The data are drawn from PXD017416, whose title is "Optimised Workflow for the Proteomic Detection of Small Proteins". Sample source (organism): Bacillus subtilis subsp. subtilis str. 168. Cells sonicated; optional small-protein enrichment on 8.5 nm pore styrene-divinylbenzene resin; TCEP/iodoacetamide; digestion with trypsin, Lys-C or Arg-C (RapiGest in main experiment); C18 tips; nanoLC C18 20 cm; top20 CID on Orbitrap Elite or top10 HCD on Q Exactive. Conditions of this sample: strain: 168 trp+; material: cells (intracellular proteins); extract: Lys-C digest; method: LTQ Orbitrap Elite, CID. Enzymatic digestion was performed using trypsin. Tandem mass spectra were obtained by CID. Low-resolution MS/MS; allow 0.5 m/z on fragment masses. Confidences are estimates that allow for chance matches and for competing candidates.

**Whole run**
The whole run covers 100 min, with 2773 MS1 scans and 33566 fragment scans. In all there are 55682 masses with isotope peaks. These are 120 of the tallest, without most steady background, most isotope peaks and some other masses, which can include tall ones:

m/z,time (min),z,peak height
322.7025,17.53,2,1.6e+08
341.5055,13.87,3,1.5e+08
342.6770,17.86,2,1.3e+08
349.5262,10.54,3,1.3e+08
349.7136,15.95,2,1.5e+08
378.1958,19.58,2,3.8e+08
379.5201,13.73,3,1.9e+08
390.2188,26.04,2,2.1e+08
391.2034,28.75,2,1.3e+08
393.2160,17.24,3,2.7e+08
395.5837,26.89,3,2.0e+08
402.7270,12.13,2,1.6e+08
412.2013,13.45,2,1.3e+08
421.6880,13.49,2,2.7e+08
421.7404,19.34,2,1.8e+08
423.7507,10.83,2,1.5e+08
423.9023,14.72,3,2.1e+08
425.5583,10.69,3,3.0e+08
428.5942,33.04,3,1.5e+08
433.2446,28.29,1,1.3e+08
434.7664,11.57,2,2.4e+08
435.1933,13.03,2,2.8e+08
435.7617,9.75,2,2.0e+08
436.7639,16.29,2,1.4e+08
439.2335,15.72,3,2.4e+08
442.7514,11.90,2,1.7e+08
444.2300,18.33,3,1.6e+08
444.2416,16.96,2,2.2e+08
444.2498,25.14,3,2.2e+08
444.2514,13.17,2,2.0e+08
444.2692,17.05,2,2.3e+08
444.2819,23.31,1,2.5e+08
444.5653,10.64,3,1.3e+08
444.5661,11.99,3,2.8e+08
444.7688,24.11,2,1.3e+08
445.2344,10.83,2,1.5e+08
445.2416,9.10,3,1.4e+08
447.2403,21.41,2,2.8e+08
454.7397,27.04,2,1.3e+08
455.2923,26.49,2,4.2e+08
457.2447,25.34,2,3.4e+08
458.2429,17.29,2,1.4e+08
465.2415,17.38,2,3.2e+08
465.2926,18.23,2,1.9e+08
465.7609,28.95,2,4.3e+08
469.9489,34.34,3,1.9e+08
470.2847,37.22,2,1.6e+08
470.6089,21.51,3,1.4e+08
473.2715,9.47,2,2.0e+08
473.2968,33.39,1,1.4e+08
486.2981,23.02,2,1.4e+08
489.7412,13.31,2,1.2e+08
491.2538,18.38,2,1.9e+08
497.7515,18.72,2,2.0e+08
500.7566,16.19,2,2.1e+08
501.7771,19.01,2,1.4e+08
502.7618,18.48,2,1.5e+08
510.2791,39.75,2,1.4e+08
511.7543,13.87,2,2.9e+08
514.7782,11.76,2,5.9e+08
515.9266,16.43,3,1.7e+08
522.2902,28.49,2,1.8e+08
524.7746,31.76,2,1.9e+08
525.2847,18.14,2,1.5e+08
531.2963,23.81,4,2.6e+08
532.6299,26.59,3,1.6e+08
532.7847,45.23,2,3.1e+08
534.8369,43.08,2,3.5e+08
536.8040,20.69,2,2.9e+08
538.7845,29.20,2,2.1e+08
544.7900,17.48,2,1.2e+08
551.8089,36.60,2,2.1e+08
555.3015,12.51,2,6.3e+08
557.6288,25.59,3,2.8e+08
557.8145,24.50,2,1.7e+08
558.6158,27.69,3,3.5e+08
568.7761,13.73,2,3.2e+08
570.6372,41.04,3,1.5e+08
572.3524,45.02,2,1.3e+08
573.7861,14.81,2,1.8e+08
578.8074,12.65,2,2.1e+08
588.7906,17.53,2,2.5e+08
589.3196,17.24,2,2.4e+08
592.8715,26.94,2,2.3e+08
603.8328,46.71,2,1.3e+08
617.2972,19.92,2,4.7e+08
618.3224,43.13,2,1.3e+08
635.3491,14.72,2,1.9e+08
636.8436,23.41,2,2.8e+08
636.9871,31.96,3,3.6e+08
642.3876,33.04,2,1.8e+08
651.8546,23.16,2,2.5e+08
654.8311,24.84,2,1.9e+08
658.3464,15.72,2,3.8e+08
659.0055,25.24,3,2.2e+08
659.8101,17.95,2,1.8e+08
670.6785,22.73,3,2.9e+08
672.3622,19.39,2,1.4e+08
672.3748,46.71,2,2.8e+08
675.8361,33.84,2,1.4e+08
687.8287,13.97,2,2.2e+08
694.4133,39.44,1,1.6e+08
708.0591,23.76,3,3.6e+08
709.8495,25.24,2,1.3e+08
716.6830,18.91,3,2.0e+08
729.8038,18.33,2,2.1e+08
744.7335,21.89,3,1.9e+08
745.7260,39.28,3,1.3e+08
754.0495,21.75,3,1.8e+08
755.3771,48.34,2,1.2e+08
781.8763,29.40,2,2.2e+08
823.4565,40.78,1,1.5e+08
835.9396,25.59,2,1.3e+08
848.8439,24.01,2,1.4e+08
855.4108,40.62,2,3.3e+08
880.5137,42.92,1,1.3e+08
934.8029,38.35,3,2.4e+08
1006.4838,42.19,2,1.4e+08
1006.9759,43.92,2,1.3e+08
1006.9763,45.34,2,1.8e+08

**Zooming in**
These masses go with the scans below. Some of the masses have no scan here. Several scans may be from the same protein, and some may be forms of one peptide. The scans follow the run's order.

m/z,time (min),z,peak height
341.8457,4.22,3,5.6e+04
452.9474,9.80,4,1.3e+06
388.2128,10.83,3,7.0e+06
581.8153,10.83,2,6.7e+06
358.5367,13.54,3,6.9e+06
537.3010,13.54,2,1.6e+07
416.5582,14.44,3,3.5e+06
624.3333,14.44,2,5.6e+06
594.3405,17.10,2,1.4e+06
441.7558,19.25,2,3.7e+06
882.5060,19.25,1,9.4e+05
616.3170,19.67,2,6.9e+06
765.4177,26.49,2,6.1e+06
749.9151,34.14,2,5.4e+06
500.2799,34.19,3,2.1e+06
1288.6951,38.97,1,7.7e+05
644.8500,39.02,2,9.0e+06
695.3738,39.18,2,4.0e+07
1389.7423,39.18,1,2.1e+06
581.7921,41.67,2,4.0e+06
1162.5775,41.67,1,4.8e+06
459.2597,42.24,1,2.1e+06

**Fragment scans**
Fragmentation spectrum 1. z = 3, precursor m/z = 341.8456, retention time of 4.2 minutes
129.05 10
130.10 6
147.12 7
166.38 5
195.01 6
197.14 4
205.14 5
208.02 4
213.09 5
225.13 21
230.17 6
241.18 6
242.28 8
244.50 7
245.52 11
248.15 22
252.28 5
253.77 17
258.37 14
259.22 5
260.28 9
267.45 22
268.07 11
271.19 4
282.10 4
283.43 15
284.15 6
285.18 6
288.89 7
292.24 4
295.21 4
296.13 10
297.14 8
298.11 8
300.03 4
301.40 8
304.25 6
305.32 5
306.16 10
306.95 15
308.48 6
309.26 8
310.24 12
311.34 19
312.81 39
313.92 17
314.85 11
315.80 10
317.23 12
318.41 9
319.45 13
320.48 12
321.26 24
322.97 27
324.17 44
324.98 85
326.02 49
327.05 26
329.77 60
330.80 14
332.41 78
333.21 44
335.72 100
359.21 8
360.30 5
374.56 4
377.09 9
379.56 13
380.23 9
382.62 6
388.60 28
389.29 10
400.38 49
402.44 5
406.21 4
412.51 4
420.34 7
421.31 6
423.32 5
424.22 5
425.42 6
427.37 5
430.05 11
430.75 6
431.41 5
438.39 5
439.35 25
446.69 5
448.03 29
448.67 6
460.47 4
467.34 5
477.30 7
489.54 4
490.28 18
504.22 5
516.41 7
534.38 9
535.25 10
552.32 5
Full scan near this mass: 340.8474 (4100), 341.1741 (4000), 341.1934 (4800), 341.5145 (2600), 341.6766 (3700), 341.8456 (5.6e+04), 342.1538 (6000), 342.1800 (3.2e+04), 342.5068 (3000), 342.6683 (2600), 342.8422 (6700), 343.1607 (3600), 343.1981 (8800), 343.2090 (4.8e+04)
Ion assignments:
m/z 147.12: y1
m/z 248.15: y2
m/z 377.09: y3
m/z 490.28: y4
m/z 400.38: y7++
m/z 312.81: y8+++
m/z 225.13: b2
m/z 534.38: b5
m/z 324.17: b6++
m/z 388.60: b7++
m/z 439.35: b8++
Best candidate: SHTAHLETK
Match confidence: 99%
Alternative assignments: none in contention

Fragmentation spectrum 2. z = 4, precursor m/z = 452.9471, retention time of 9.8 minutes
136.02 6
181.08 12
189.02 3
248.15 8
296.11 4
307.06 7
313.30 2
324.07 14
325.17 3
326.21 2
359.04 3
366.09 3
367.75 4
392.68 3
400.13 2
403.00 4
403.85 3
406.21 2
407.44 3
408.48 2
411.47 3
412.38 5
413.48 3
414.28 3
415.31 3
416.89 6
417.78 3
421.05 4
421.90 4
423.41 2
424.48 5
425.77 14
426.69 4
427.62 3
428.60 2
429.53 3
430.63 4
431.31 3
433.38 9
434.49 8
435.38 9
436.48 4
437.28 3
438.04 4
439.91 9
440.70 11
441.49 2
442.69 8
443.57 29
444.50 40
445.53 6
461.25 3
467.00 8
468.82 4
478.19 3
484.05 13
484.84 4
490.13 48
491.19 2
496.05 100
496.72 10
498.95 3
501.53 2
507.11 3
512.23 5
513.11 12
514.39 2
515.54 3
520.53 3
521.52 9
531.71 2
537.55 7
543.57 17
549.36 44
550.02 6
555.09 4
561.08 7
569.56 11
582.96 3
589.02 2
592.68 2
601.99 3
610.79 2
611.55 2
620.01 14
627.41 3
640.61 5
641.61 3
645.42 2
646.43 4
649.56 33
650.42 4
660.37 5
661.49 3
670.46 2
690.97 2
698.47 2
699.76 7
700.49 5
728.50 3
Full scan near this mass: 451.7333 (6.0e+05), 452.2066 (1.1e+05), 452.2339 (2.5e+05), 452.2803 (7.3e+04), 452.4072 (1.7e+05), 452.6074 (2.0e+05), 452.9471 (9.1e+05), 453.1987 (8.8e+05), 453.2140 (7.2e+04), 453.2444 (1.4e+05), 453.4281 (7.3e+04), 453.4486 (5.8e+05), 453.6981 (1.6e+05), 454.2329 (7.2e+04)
Ion assignments:
m/z 248.15: y2
m/z 490.13: y4
m/z 627.41: y5
m/z 569.56: y10++
m/z 649.56: y11++
m/z 433.38: y11+++
m/z 496.05: y13+++
m/z 549.36: y14+++
m/z 324.07: b2
m/z 440.70: b11+++
m/z 521.52: b13+++
m/z 496.72: b8-H2O++
m/z 491.19: y4 13C
Best candidate: YC(cam)STC(cam)NSHTAHLETK
Match confidence: 99%
Alternative assignments: none in contention

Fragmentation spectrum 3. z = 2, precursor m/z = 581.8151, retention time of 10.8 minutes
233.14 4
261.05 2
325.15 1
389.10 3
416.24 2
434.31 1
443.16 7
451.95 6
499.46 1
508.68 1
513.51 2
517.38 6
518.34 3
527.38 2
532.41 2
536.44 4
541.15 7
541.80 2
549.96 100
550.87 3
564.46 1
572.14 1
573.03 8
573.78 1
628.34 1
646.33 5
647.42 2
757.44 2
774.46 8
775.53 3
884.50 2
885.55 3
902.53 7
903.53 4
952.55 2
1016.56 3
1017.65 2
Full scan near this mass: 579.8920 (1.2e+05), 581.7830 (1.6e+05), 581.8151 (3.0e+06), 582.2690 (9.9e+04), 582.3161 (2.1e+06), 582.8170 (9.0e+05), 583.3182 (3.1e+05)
Ion assignments:
m/z 774.46: y6
m/z 902.53: y7
m/z 451.95: y7++
m/z 389.10: b3
m/z 1016.56: b8
m/z 233.14: a2
m/z 573.03: prec-H2O++
m/z 775.53: y6 13C
m/z 1017.65: b8 13C
Best candidate: M(ox)IQQETRLK
Match confidence: 99%
Alternative assignments: none in contention

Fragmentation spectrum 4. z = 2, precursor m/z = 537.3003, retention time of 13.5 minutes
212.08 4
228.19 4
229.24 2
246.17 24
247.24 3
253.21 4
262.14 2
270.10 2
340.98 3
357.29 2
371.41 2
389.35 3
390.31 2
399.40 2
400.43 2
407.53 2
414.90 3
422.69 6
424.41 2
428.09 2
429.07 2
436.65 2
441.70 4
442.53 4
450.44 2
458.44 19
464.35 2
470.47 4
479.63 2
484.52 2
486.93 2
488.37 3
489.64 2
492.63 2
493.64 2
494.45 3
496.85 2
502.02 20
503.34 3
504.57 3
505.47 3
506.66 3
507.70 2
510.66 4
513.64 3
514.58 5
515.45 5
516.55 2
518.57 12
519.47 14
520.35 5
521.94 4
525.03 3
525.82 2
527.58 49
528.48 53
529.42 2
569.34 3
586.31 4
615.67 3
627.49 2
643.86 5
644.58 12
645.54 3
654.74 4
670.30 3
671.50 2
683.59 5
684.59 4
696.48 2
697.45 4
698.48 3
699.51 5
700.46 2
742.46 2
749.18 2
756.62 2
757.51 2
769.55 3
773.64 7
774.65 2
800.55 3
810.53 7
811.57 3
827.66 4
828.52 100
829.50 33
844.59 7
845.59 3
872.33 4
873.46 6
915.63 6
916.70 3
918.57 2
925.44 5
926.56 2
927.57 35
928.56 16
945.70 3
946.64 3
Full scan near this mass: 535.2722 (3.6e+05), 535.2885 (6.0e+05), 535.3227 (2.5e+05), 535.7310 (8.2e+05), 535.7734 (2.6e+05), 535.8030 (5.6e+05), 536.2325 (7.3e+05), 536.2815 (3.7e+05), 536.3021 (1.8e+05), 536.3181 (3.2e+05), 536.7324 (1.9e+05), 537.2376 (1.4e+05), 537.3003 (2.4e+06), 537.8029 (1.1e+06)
Ion assignments:
m/z 246.17: y2
m/z 488.37: y4
m/z 644.58: y5
m/z 773.64: y6
m/z 844.59: y7
m/z 915.63: y8
m/z 458.44: y8++
m/z 502.02: y9++
m/z 586.31: b6
m/z 699.51: b7
m/z 828.52: b8
m/z 927.57: b9
m/z 357.29: y3-H2O
m/z 627.49: y5-NH3
m/z 569.34: b6-NH3
m/z 810.53: b8-H2O
m/z 528.48: prec-H2O++
m/z 645.54: y5 13C
m/z 700.46: b7 13C
m/z 774.65: y6 13C
m/z 829.50: b8 13C
m/z 845.59: y7 13C
m/z 916.70: y8 13C
m/z 928.56: b9 13C
Best candidate: ASAAERLEVK
Match confidence: 99%
Alternative assignments: none in contention

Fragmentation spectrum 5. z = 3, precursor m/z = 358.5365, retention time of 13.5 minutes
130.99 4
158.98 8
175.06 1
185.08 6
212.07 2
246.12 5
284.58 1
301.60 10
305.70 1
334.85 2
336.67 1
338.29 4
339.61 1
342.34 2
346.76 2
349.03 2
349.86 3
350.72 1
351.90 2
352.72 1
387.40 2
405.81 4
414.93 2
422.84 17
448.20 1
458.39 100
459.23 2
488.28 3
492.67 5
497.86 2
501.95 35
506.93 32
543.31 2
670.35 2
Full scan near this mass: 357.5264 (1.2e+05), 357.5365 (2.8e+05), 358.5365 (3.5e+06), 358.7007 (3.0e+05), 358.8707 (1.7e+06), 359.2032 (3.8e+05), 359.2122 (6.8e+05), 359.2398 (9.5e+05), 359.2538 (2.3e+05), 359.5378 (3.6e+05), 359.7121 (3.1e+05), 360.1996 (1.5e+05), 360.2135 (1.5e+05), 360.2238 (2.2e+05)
The same neutral mass as scan 4, in a different charge state and at about the same time. The peaks in common include scan 4's y2, y4, y8++ and y9++.
Ion assignments:
m/z 246.12: y2
m/z 488.28: y4
m/z 387.40: y6++
m/z 422.84: y7++
m/z 458.39: y8++
m/z 501.95: y9++
m/z 158.98: b2
m/z 212.07: b3-H2O
m/z 405.81: b8-H2O++
m/z 130.99: a2
Best candidate: ASAAERLEVK
Match confidence: 99%
Alternative assignments: none in contention

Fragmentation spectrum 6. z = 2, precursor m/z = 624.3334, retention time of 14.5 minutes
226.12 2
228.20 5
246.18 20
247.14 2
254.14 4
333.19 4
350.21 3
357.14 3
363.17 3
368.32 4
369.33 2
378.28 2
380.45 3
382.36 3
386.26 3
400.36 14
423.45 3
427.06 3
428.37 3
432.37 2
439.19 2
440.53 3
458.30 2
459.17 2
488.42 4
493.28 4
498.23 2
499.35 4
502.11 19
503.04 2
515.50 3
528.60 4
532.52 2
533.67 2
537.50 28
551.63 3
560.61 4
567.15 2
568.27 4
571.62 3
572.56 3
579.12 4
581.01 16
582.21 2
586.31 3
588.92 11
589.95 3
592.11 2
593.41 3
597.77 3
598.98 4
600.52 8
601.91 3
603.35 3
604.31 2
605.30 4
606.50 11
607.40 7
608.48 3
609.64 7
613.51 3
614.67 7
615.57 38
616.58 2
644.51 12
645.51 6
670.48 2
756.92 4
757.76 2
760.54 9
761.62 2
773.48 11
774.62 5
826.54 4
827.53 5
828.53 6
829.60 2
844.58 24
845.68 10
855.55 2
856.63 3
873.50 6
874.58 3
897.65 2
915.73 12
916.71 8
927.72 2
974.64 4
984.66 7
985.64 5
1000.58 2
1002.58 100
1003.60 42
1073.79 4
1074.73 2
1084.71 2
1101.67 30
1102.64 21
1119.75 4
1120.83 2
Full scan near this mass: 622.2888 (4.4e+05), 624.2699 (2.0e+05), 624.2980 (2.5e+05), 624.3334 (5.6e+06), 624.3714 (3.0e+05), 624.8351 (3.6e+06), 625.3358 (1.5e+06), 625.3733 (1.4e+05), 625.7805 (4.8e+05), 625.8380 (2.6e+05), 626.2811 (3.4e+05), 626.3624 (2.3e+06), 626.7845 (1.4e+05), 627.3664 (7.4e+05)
Relative to scan 4, this peptide measures about 174.07 Da heavier. Shared peaks include that scan's y4, y5, y6, y7 and y8. Shifted by that mass: scan 4's b6 to 760.54 (b8 here), b7 to 873.50 (b9 here), b9 to 1101.67 (b11 here).
Ion assignments:
m/z 488.42: y4
m/z 644.51: y5
m/z 773.48: y6
m/z 844.58: y7
m/z 915.73: y8
m/z 537.50: y10++
m/z 581.01: y11++
m/z 333.19: b4
m/z 760.54: b8
m/z 873.50: b9
m/z 1101.67: b11
m/z 826.54: y7-H2O
m/z 827.53: y7-NH3
m/z 897.65: y8-H2O
m/z 386.26: b5-H2O
m/z 586.31: b7-H2O
m/z 855.55: b9-H2O
m/z 1084.71: b11-NH3
m/z 246.18: b3 or y2
m/z 502.11: y9++ or b10++
m/z 1002.58: y9 or b10
m/z 615.57: prec-H2O++
m/z 645.51: y5 13C
m/z 761.62: b8 13C
m/z 774.62: y6 13C
m/z 845.68: y7 13C
m/z 874.58: b9 13C
m/z 916.71: y8 13C
m/z 1102.64: b11 13C
Best candidate: SSASAAERLEVK
Match confidence: 99%
Alternative assignments: none in contention

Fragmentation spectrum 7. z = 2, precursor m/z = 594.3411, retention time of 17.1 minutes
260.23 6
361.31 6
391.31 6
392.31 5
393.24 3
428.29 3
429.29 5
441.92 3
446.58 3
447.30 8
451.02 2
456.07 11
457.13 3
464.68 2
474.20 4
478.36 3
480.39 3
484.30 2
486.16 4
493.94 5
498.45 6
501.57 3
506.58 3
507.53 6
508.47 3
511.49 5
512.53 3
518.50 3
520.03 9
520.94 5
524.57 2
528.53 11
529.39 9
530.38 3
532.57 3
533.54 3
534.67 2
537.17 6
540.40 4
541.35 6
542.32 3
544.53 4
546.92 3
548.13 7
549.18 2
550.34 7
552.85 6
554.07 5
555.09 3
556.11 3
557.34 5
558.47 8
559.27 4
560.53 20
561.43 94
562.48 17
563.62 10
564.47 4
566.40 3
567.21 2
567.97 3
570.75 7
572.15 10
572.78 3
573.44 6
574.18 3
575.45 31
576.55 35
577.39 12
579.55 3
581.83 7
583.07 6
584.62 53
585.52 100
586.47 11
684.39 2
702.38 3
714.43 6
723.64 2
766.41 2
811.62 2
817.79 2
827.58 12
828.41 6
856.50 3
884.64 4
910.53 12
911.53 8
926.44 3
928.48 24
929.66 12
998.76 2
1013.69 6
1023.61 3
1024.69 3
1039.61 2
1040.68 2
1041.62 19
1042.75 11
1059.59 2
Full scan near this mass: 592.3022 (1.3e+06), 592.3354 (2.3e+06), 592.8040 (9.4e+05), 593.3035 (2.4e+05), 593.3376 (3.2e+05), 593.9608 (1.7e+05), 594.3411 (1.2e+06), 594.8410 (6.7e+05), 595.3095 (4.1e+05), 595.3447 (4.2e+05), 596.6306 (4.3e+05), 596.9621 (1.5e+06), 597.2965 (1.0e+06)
Ion assignments:
m/z 260.23: y2
m/z 361.31: y3
m/z 573.44: y5
m/z 714.43: b7
m/z 827.58: b8
m/z 928.48: b9
m/z 1041.62: b10
m/z 528.53: y10-H2O++
m/z 910.53: b9-H2O
m/z 1023.61: b10-H2O
m/z 585.52: prec-H2O++
m/z 828.41: b8 13C
m/z 1042.75: b10 13C
Best candidate: NSGAREVLTIK
Match confidence: 99%
Alternative assignments: none in contention

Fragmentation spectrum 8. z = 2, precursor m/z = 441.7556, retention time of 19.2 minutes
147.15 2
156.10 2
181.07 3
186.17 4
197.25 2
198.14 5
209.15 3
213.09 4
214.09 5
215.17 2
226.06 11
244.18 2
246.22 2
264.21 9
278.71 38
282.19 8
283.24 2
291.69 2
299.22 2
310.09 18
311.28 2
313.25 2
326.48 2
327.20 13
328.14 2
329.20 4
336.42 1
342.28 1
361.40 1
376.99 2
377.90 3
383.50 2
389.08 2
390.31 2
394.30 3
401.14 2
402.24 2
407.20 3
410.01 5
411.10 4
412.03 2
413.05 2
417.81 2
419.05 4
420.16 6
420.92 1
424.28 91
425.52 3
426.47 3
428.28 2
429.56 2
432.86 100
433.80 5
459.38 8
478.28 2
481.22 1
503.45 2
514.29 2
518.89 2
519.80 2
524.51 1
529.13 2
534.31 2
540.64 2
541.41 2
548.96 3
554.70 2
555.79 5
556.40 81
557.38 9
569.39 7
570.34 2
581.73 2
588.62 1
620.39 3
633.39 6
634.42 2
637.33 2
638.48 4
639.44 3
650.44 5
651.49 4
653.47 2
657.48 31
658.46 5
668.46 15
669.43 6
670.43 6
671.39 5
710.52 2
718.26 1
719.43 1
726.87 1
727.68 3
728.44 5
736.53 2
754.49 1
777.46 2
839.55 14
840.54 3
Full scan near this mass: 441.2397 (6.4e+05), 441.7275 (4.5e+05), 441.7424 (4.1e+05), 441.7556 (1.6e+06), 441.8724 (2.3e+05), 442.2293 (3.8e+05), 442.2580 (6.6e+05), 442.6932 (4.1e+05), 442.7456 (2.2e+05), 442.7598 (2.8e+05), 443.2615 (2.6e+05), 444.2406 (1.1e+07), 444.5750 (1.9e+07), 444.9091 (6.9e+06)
Ion assignments:
m/z 459.38: y5
m/z 556.40: y6
m/z 278.71: y6++
m/z 657.48: y7
m/z 728.44: y8
m/z 226.06: b2
m/z 327.20: b3
m/z 424.28: b4
m/z 637.33: b7
m/z 209.15: b2-NH3
m/z 310.09: b3-NH3
m/z 407.20: b4-NH3
m/z 620.39: b7-NH3
m/z 198.14: a2
m/z 299.22: a3
m/z 432.86: prec-H2O++
m/z 557.38: y6 13C
m/z 658.46: y7 13C
Best candidate: (+26)-QATPGGVVK
Match confidence: 85%
Alternative assignments: something else 15%

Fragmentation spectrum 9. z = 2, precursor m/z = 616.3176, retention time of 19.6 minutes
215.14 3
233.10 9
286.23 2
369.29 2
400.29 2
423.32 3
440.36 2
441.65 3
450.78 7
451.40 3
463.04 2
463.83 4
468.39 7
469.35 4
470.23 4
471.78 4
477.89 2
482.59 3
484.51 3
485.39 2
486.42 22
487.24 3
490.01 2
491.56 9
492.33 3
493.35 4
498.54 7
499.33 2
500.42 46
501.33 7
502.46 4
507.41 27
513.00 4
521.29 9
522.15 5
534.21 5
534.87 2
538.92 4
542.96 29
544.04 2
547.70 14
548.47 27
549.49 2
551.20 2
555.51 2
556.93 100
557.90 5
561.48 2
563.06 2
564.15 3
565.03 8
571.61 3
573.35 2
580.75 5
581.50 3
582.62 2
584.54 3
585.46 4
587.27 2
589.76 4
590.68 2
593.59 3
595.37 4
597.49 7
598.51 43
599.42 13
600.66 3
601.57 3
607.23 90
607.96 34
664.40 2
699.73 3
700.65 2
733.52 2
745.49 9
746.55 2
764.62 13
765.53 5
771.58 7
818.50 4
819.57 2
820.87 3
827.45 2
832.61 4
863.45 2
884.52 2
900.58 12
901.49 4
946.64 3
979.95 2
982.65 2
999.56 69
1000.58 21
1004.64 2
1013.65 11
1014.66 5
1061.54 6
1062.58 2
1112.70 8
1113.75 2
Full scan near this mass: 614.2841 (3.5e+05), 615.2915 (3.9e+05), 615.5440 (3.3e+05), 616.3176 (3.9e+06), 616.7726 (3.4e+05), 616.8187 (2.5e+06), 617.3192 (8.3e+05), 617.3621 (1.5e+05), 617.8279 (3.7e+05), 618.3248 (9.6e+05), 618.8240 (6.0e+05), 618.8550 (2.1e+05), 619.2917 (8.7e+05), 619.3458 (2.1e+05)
Ion assignments:
m/z 233.10: y2
m/z 745.49: y7
m/z 832.61: y8
m/z 946.64: y9
m/z 1061.54: y10
m/z 286.23: b3
m/z 400.29: b4
m/z 771.58: b8
m/z 900.58: b9
m/z 999.56: b10
m/z 500.42: b10++
m/z 1112.70: b11
m/z 556.93: b11++
m/z 470.23: b5-NH3
m/z 607.23: prec-H2O++
m/z 746.55: y7 13C
m/z 901.49: b9 13C
m/z 1000.58: b10 13C
m/z 1062.58: y10 13C
m/z 1113.75: b11 13C
Best candidate: VADNSGAREVLT
Match confidence: 99%
Alternative assignments: none in contention

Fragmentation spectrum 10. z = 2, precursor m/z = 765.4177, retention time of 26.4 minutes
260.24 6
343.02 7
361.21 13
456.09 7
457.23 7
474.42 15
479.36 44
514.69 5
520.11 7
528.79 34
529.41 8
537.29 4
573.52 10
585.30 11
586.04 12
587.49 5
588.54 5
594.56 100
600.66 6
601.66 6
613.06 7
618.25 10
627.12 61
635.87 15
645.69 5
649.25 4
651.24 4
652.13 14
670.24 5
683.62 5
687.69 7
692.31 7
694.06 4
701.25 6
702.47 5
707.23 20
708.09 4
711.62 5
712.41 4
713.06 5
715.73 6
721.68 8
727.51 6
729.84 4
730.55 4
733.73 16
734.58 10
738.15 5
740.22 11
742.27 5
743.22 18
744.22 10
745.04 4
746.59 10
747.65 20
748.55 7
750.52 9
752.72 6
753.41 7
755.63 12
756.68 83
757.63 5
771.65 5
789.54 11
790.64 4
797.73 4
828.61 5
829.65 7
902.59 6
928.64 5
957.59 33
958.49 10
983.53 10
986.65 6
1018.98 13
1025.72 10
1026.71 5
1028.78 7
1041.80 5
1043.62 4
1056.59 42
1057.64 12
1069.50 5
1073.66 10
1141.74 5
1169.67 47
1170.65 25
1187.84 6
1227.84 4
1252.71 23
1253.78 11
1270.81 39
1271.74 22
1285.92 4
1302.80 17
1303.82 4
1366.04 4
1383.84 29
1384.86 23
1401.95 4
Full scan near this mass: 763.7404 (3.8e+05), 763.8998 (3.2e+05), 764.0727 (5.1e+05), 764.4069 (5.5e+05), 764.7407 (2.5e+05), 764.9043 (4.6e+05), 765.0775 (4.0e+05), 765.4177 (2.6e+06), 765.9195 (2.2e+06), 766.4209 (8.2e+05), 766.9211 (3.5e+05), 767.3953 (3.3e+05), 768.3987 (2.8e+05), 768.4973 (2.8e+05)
Relative to scan 7, this peptide measures about 342.15 Da heavier. Shared peaks include that scan's y2, y3 and y5. Shifted by that mass: scan 7's b7 to 1056.59 (b10 here), b8 to 1169.67 (b11 here), b9 to 1270.81 (b12 here), b10 to 1383.84 (b13 here).
Ion assignments:
m/z 260.24: y2
m/z 361.21: y3
m/z 474.42: y4
m/z 573.52: y5
m/z 986.65: y9
m/z 1073.66: y10
m/z 1187.84: y11
m/z 594.56: y11++
m/z 1302.80: y12
m/z 652.13: y12++
m/z 828.61: b8
m/z 957.59: b9
m/z 479.36: b9++
m/z 1056.59: b10
m/z 1169.67: b11
m/z 1270.81: b12
m/z 635.87: b12++
m/z 1383.84: b13
m/z 1252.71: b12-H2O
m/z 756.68: prec-H2O++
m/z 958.49: b9 13C
m/z 1057.64: b10 13C
m/z 1170.65: b11 13C
m/z 1253.78: b12-H2O 13C
m/z 1271.74: b12 13C
m/z 1303.82: y12 13C
m/z 1384.86: b13 13C
Best candidate: (cam)-VADNSGAREVLTIK
Match confidence: 75%
Alternative assignments: something else 25%

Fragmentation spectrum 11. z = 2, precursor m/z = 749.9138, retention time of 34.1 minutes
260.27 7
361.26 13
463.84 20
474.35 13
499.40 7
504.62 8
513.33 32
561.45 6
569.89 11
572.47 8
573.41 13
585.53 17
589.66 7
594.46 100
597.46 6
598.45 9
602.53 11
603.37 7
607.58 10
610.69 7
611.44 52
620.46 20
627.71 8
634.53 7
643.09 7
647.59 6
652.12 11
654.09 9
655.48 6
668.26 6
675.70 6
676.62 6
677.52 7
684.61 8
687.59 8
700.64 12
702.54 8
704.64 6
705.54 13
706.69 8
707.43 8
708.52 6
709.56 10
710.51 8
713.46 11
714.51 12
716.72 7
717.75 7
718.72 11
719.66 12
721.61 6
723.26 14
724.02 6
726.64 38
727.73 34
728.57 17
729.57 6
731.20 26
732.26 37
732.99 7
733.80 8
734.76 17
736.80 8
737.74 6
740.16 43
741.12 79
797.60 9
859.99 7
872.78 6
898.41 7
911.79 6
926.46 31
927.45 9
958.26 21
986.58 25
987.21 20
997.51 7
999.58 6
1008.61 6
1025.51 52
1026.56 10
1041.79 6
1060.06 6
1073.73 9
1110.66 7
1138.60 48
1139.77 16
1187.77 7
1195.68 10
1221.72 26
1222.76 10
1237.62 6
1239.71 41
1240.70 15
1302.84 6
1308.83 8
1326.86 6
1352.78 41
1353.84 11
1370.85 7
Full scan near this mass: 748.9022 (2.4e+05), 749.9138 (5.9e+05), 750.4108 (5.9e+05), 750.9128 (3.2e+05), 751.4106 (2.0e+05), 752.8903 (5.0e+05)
Against scan 7, this peptide measures about 311.15 Da heavier. Recurring here: that scan's y2, y3 and y5. Moved by the same mass: that scan's b7 to 1025.51 (b10 here), b8 to 1138.60 (b11 here), b9 to 1239.71 (b12 here), b10 to 1352.78 (b13 here).
Ion assignments:
m/z 260.27: y2
m/z 361.26: y3
m/z 474.35: y4
m/z 573.41: y5
m/z 702.54: y6
m/z 986.58: y9
m/z 1073.73: y10
m/z 1187.77: y11
m/z 594.46: y11++
m/z 1302.84: y12
m/z 652.12: y12++
m/z 687.59: y13++
m/z 513.33: b5
m/z 926.46: b9
m/z 463.84: b9++
m/z 1025.51: b10
m/z 1138.60: b11
m/z 569.89: b11++
m/z 1239.71: b12
m/z 620.46: b12++
m/z 1352.78: b13
m/z 585.53: y11-H2O++
m/z 1008.61: b10-NH3
m/z 1221.72: b12-H2O
m/z 997.51: a10
m/z 1110.66: a11
m/z 741.12: prec-H2O++
m/z 927.45: b9 13C
m/z 1026.56: b10 13C
m/z 1139.77: b11 13C
m/z 1222.76: b12-H2O 13C
m/z 1240.70: b12 13C
m/z 1353.84: b13 13C
Best candidate: (+26)-VADNSGAREVLTIK
Match confidence: 90%
Alternative assignments: none in contention

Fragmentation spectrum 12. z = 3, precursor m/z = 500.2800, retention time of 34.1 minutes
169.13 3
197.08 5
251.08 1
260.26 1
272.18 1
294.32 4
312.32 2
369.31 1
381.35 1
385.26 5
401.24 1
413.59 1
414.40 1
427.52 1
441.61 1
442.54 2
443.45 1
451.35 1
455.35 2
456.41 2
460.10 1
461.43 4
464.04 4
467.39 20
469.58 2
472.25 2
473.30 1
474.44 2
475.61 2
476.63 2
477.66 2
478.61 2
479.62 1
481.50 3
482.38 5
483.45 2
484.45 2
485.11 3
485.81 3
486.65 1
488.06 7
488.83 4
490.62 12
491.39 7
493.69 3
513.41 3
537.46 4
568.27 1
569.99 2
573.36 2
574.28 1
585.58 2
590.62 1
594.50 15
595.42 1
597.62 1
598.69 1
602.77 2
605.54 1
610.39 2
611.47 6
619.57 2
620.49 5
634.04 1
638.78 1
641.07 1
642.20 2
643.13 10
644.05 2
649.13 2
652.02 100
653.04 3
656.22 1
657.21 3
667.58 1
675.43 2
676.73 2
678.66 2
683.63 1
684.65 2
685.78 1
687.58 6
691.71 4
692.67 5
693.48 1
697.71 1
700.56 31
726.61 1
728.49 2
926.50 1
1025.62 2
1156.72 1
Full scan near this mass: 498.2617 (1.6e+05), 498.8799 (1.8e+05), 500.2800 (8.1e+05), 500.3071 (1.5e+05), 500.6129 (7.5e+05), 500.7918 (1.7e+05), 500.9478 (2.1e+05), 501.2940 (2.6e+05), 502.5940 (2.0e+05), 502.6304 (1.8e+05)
The same neutral mass as scan 11, in a different charge state and at about the same time. The peaks in common include that scan's b9++, b11++, b12++, y11++, y12++ and y13++.
Ion assignments:
m/z 537.46: y10++
m/z 594.50: y11++
m/z 652.02: y12++
m/z 687.58: y13++
m/z 197.08: b2
m/z 464.04: b9++
m/z 569.99: b11++
m/z 620.49: b12++
m/z 643.13: y12-H2O++
m/z 611.47: b12-H2O++
m/z 169.13: a2
Best candidate: (+26)-VADNSGAREVLTIK
Match confidence: 80%
Alternative assignments: something else 20%

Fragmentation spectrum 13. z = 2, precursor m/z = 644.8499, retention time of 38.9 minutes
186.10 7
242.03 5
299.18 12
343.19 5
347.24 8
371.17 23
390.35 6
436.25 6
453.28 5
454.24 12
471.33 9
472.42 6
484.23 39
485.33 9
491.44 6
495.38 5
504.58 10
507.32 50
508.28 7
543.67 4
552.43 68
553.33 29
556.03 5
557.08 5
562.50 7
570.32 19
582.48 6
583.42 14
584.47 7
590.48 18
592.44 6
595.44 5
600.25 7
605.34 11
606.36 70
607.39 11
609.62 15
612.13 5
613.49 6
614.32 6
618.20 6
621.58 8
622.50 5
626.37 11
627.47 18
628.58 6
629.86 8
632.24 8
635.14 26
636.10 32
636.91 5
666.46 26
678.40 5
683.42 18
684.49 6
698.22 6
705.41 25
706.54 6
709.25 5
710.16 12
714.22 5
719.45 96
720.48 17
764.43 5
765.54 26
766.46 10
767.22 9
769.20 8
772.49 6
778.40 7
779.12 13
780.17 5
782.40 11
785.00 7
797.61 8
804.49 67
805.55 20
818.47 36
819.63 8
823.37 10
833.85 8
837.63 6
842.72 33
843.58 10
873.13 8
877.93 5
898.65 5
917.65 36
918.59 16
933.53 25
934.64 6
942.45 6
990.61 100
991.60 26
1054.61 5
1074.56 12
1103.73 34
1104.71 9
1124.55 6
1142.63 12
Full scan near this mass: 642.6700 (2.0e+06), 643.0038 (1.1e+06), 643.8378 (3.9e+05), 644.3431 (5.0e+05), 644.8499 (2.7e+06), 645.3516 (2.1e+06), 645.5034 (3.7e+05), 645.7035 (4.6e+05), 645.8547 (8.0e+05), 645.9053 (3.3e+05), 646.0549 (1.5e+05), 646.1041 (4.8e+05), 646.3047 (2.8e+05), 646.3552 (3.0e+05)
Ion assignments:
m/z 347.24: y3
m/z 507.32: y4
m/z 606.36: y5
m/z 719.45: y6
m/z 818.47: y7
m/z 933.53: y8
m/z 990.61: y9
m/z 1103.73: y10
m/z 552.43: y10++
m/z 609.62: y11++
m/z 186.10: b2
m/z 299.18: b3
m/z 471.33: b5
m/z 570.32: b6
m/z 683.42: b7
m/z 782.40: b8
m/z 942.45: b9
m/z 1142.63: b11
m/z 453.28: b5-H2O
m/z 454.24: b5-NH3
m/z 666.46: b7-NH3
m/z 764.43: b8-H2O
m/z 765.54: b8-NH3
m/z 1124.55: b11-H2O
m/z 636.10: prec-H2O++
m/z 508.28: y4 13C
m/z 607.39: y5 13C
m/z 684.49: b7 13C
m/z 720.48: y6 13C
m/z 766.46: b8-NH3 13C
m/z 819.63: y7 13C
m/z 934.64: y8 13C
m/z 991.60: y9 13C
m/z 1104.71: y10 13C
Best candidate: ANIGDVIVC(cam)TVK
Match confidence: 99%
Alternative assignments: none in contention

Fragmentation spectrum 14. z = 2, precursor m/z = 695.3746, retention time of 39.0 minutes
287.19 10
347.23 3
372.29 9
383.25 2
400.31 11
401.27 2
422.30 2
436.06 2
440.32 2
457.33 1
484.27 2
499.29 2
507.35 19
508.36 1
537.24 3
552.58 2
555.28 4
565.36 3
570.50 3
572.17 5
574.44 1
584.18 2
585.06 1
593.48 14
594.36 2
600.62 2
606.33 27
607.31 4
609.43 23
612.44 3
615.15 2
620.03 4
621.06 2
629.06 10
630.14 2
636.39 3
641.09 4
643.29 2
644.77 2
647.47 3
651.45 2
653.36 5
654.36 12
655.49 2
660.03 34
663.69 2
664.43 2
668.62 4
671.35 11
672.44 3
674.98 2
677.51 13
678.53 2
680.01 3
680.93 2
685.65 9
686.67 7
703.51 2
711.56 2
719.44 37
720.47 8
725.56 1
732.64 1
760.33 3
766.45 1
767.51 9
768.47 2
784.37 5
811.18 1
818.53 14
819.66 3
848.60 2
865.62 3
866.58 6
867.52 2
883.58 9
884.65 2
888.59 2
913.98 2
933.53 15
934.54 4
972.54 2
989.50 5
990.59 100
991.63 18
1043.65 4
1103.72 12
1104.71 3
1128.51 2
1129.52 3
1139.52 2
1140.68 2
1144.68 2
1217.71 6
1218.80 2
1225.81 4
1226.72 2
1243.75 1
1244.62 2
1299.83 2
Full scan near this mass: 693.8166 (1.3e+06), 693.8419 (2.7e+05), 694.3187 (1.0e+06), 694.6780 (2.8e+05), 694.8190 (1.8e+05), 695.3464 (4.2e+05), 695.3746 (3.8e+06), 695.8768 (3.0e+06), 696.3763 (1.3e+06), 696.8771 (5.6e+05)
Compared with scan 13, this peptide measures about 101.05 Da heavier. Recurring here: that scan's y4, y5, y6, y7, y8, y9, y10 and y11++. Moved by the same mass: that scan's b2 to 287.19 (b3 here), b3 to 400.31 (b4 here), b5 to 572.17 (b6 here), b6 to 671.35 (b7 here), b7 to 784.37 (b8 here).
Ion assignments:
m/z 347.23: y3
m/z 507.35: y4
m/z 606.33: y5
m/z 719.44: y6
m/z 818.53: y7
m/z 933.53: y8
m/z 990.59: y9
m/z 1103.72: y10
m/z 1217.71: y11
m/z 609.43: y11++
m/z 287.19: b3
m/z 400.31: b4
m/z 572.17: b6
m/z 671.35: b7
m/z 784.37: b8
m/z 883.58: b9
m/z 1043.65: b10
m/z 972.54: y9-H2O
m/z 383.25: b4-NH3
m/z 555.28: b6-NH3
m/z 653.36: b7-H2O
m/z 654.36: b7-NH3
m/z 767.51: b8-NH3
m/z 865.62: b9-H2O
m/z 866.58: b9-NH3
m/z 372.29: a4
m/z 401.27: b4 13C
m/z 508.36: y4 13C
m/z 607.31: y5 13C
m/z 655.49: b7-NH3 13C
m/z 672.44: b7 13C
m/z 720.47: y6 13C
m/z 768.47: b8-NH3 13C
m/z 819.66: y7 13C
m/z 867.52: b9-NH3 13C
m/z 884.65: b9 13C
m/z 934.54: y8 13C
m/z 991.63: y9 13C
m/z 1104.71: y10 13C
m/z 1218.80: y11 13C
Best candidate: TANIGDVIVC(cam)TVK
Match confidence: 99%
Alternative assignments: none in contention

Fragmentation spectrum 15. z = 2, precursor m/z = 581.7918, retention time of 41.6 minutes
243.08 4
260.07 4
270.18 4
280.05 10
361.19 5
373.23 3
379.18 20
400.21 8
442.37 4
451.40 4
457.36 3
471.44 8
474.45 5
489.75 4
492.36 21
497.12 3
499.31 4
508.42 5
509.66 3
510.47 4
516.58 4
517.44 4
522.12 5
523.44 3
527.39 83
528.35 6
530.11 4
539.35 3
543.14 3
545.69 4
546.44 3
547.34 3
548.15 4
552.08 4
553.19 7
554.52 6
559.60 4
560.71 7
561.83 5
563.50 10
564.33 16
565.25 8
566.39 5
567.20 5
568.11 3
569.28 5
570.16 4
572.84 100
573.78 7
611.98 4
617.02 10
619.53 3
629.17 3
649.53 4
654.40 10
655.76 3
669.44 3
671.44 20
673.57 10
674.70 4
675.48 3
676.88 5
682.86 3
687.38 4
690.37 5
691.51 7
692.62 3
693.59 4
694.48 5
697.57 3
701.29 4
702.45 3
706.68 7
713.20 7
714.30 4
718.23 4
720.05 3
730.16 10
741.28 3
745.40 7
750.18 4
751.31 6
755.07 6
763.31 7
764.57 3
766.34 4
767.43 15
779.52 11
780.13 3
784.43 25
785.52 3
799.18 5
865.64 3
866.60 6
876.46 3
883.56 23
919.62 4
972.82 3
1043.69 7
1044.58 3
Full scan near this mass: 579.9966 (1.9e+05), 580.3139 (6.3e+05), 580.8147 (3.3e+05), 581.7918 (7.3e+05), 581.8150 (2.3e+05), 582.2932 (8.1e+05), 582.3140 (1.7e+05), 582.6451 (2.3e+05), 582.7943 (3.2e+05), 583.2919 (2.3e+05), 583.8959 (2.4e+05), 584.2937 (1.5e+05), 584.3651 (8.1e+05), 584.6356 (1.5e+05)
Compared with scan 14, the neutral mass is about 227.17 Da lighter. Recurring here: that scan's b4, b7, b8 and b9. Moved by the same mass: that scan's y4 to 280.05 (y2 here), y5 to 379.18 (y3 here), y6 to 492.36 (y4 here), y9 to 763.31 (y7 here), y10 to 876.46 (y8 here).
Ion assignments:
m/z 280.05: y2
m/z 379.18: y3
m/z 492.36: y4
m/z 763.31: y7
m/z 876.46: y8
m/z 400.21: b4
m/z 457.36: b5
m/z 671.44: b7
m/z 784.43: b8
m/z 883.56: b9
m/z 745.40: y7-H2O
m/z 270.18: b3-NH3
m/z 654.40: b7-NH3
m/z 767.43: b8-NH3
m/z 572.84: prec-H2O++
m/z 785.52: b8 13C
Best candidate: TANIGDVIVC(cam)T
Match confidence: 99%
Alternative assignments: none in contention

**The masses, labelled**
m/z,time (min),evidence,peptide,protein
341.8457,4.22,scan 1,SHTAHLETK,rpmGB
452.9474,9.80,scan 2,YC(cam)STC(cam)NSHTAHLETK,rpmGB
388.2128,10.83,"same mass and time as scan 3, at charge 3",M(ox)IQQETRLK,rplN
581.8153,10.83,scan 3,M(ox)IQQETRLK,rplN
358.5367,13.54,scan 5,ASAAERLEVK,rpmGB
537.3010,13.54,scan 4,ASAAERLEVK,rpmGB
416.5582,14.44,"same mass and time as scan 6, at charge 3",SSASAAERLEVK,rpmGB
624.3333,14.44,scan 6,SSASAAERLEVK,rpmGB
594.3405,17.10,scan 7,NSGAREVLTIK,rplN
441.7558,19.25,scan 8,(+26)-QATPGGVVK,rplN
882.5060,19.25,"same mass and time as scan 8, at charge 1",(+26)-QATPGGVVK,rplN
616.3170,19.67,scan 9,VADNSGAREVLT,rplN
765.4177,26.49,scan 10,(cam)-VADNSGAREVLTIK (uncertain),"rplN, if the peptide is right"
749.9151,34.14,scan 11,(+26)-VADNSGAREVLTIK,rplN
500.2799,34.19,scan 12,(+26)-VADNSGAREVLTIK (uncertain),"rplN, if the peptide is right"
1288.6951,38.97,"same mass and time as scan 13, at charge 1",ANIGDVIVC(cam)TVK,rplN
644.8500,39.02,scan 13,ANIGDVIVC(cam)TVK,rplN
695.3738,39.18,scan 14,TANIGDVIVC(cam)TVK,rplN
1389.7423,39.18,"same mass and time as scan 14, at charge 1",TANIGDVIVC(cam)TVK,rplN
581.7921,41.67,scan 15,TANIGDVIVC(cam)T,rplN
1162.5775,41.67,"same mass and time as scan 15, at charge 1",TANIGDVIVC(cam)T,rplN
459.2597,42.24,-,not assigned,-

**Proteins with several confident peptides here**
- Scans 1, 2, 4, 5 and 6: 4 peptides of Large ribosomal subunit protein bL33B (rpmGB, Q06798). These scans cover residues 22-33 and 35-49 of its 49 residues.
- Scans 3, 7, 8, 9, 11, 13, 14 and 15: 8 peptides of Large ribosomal subunit protein uL14 (rplN, P12875). These scans cover residues 1-23 and 32-53 of its 122 residues. Scans 10 and 12 may belong here too.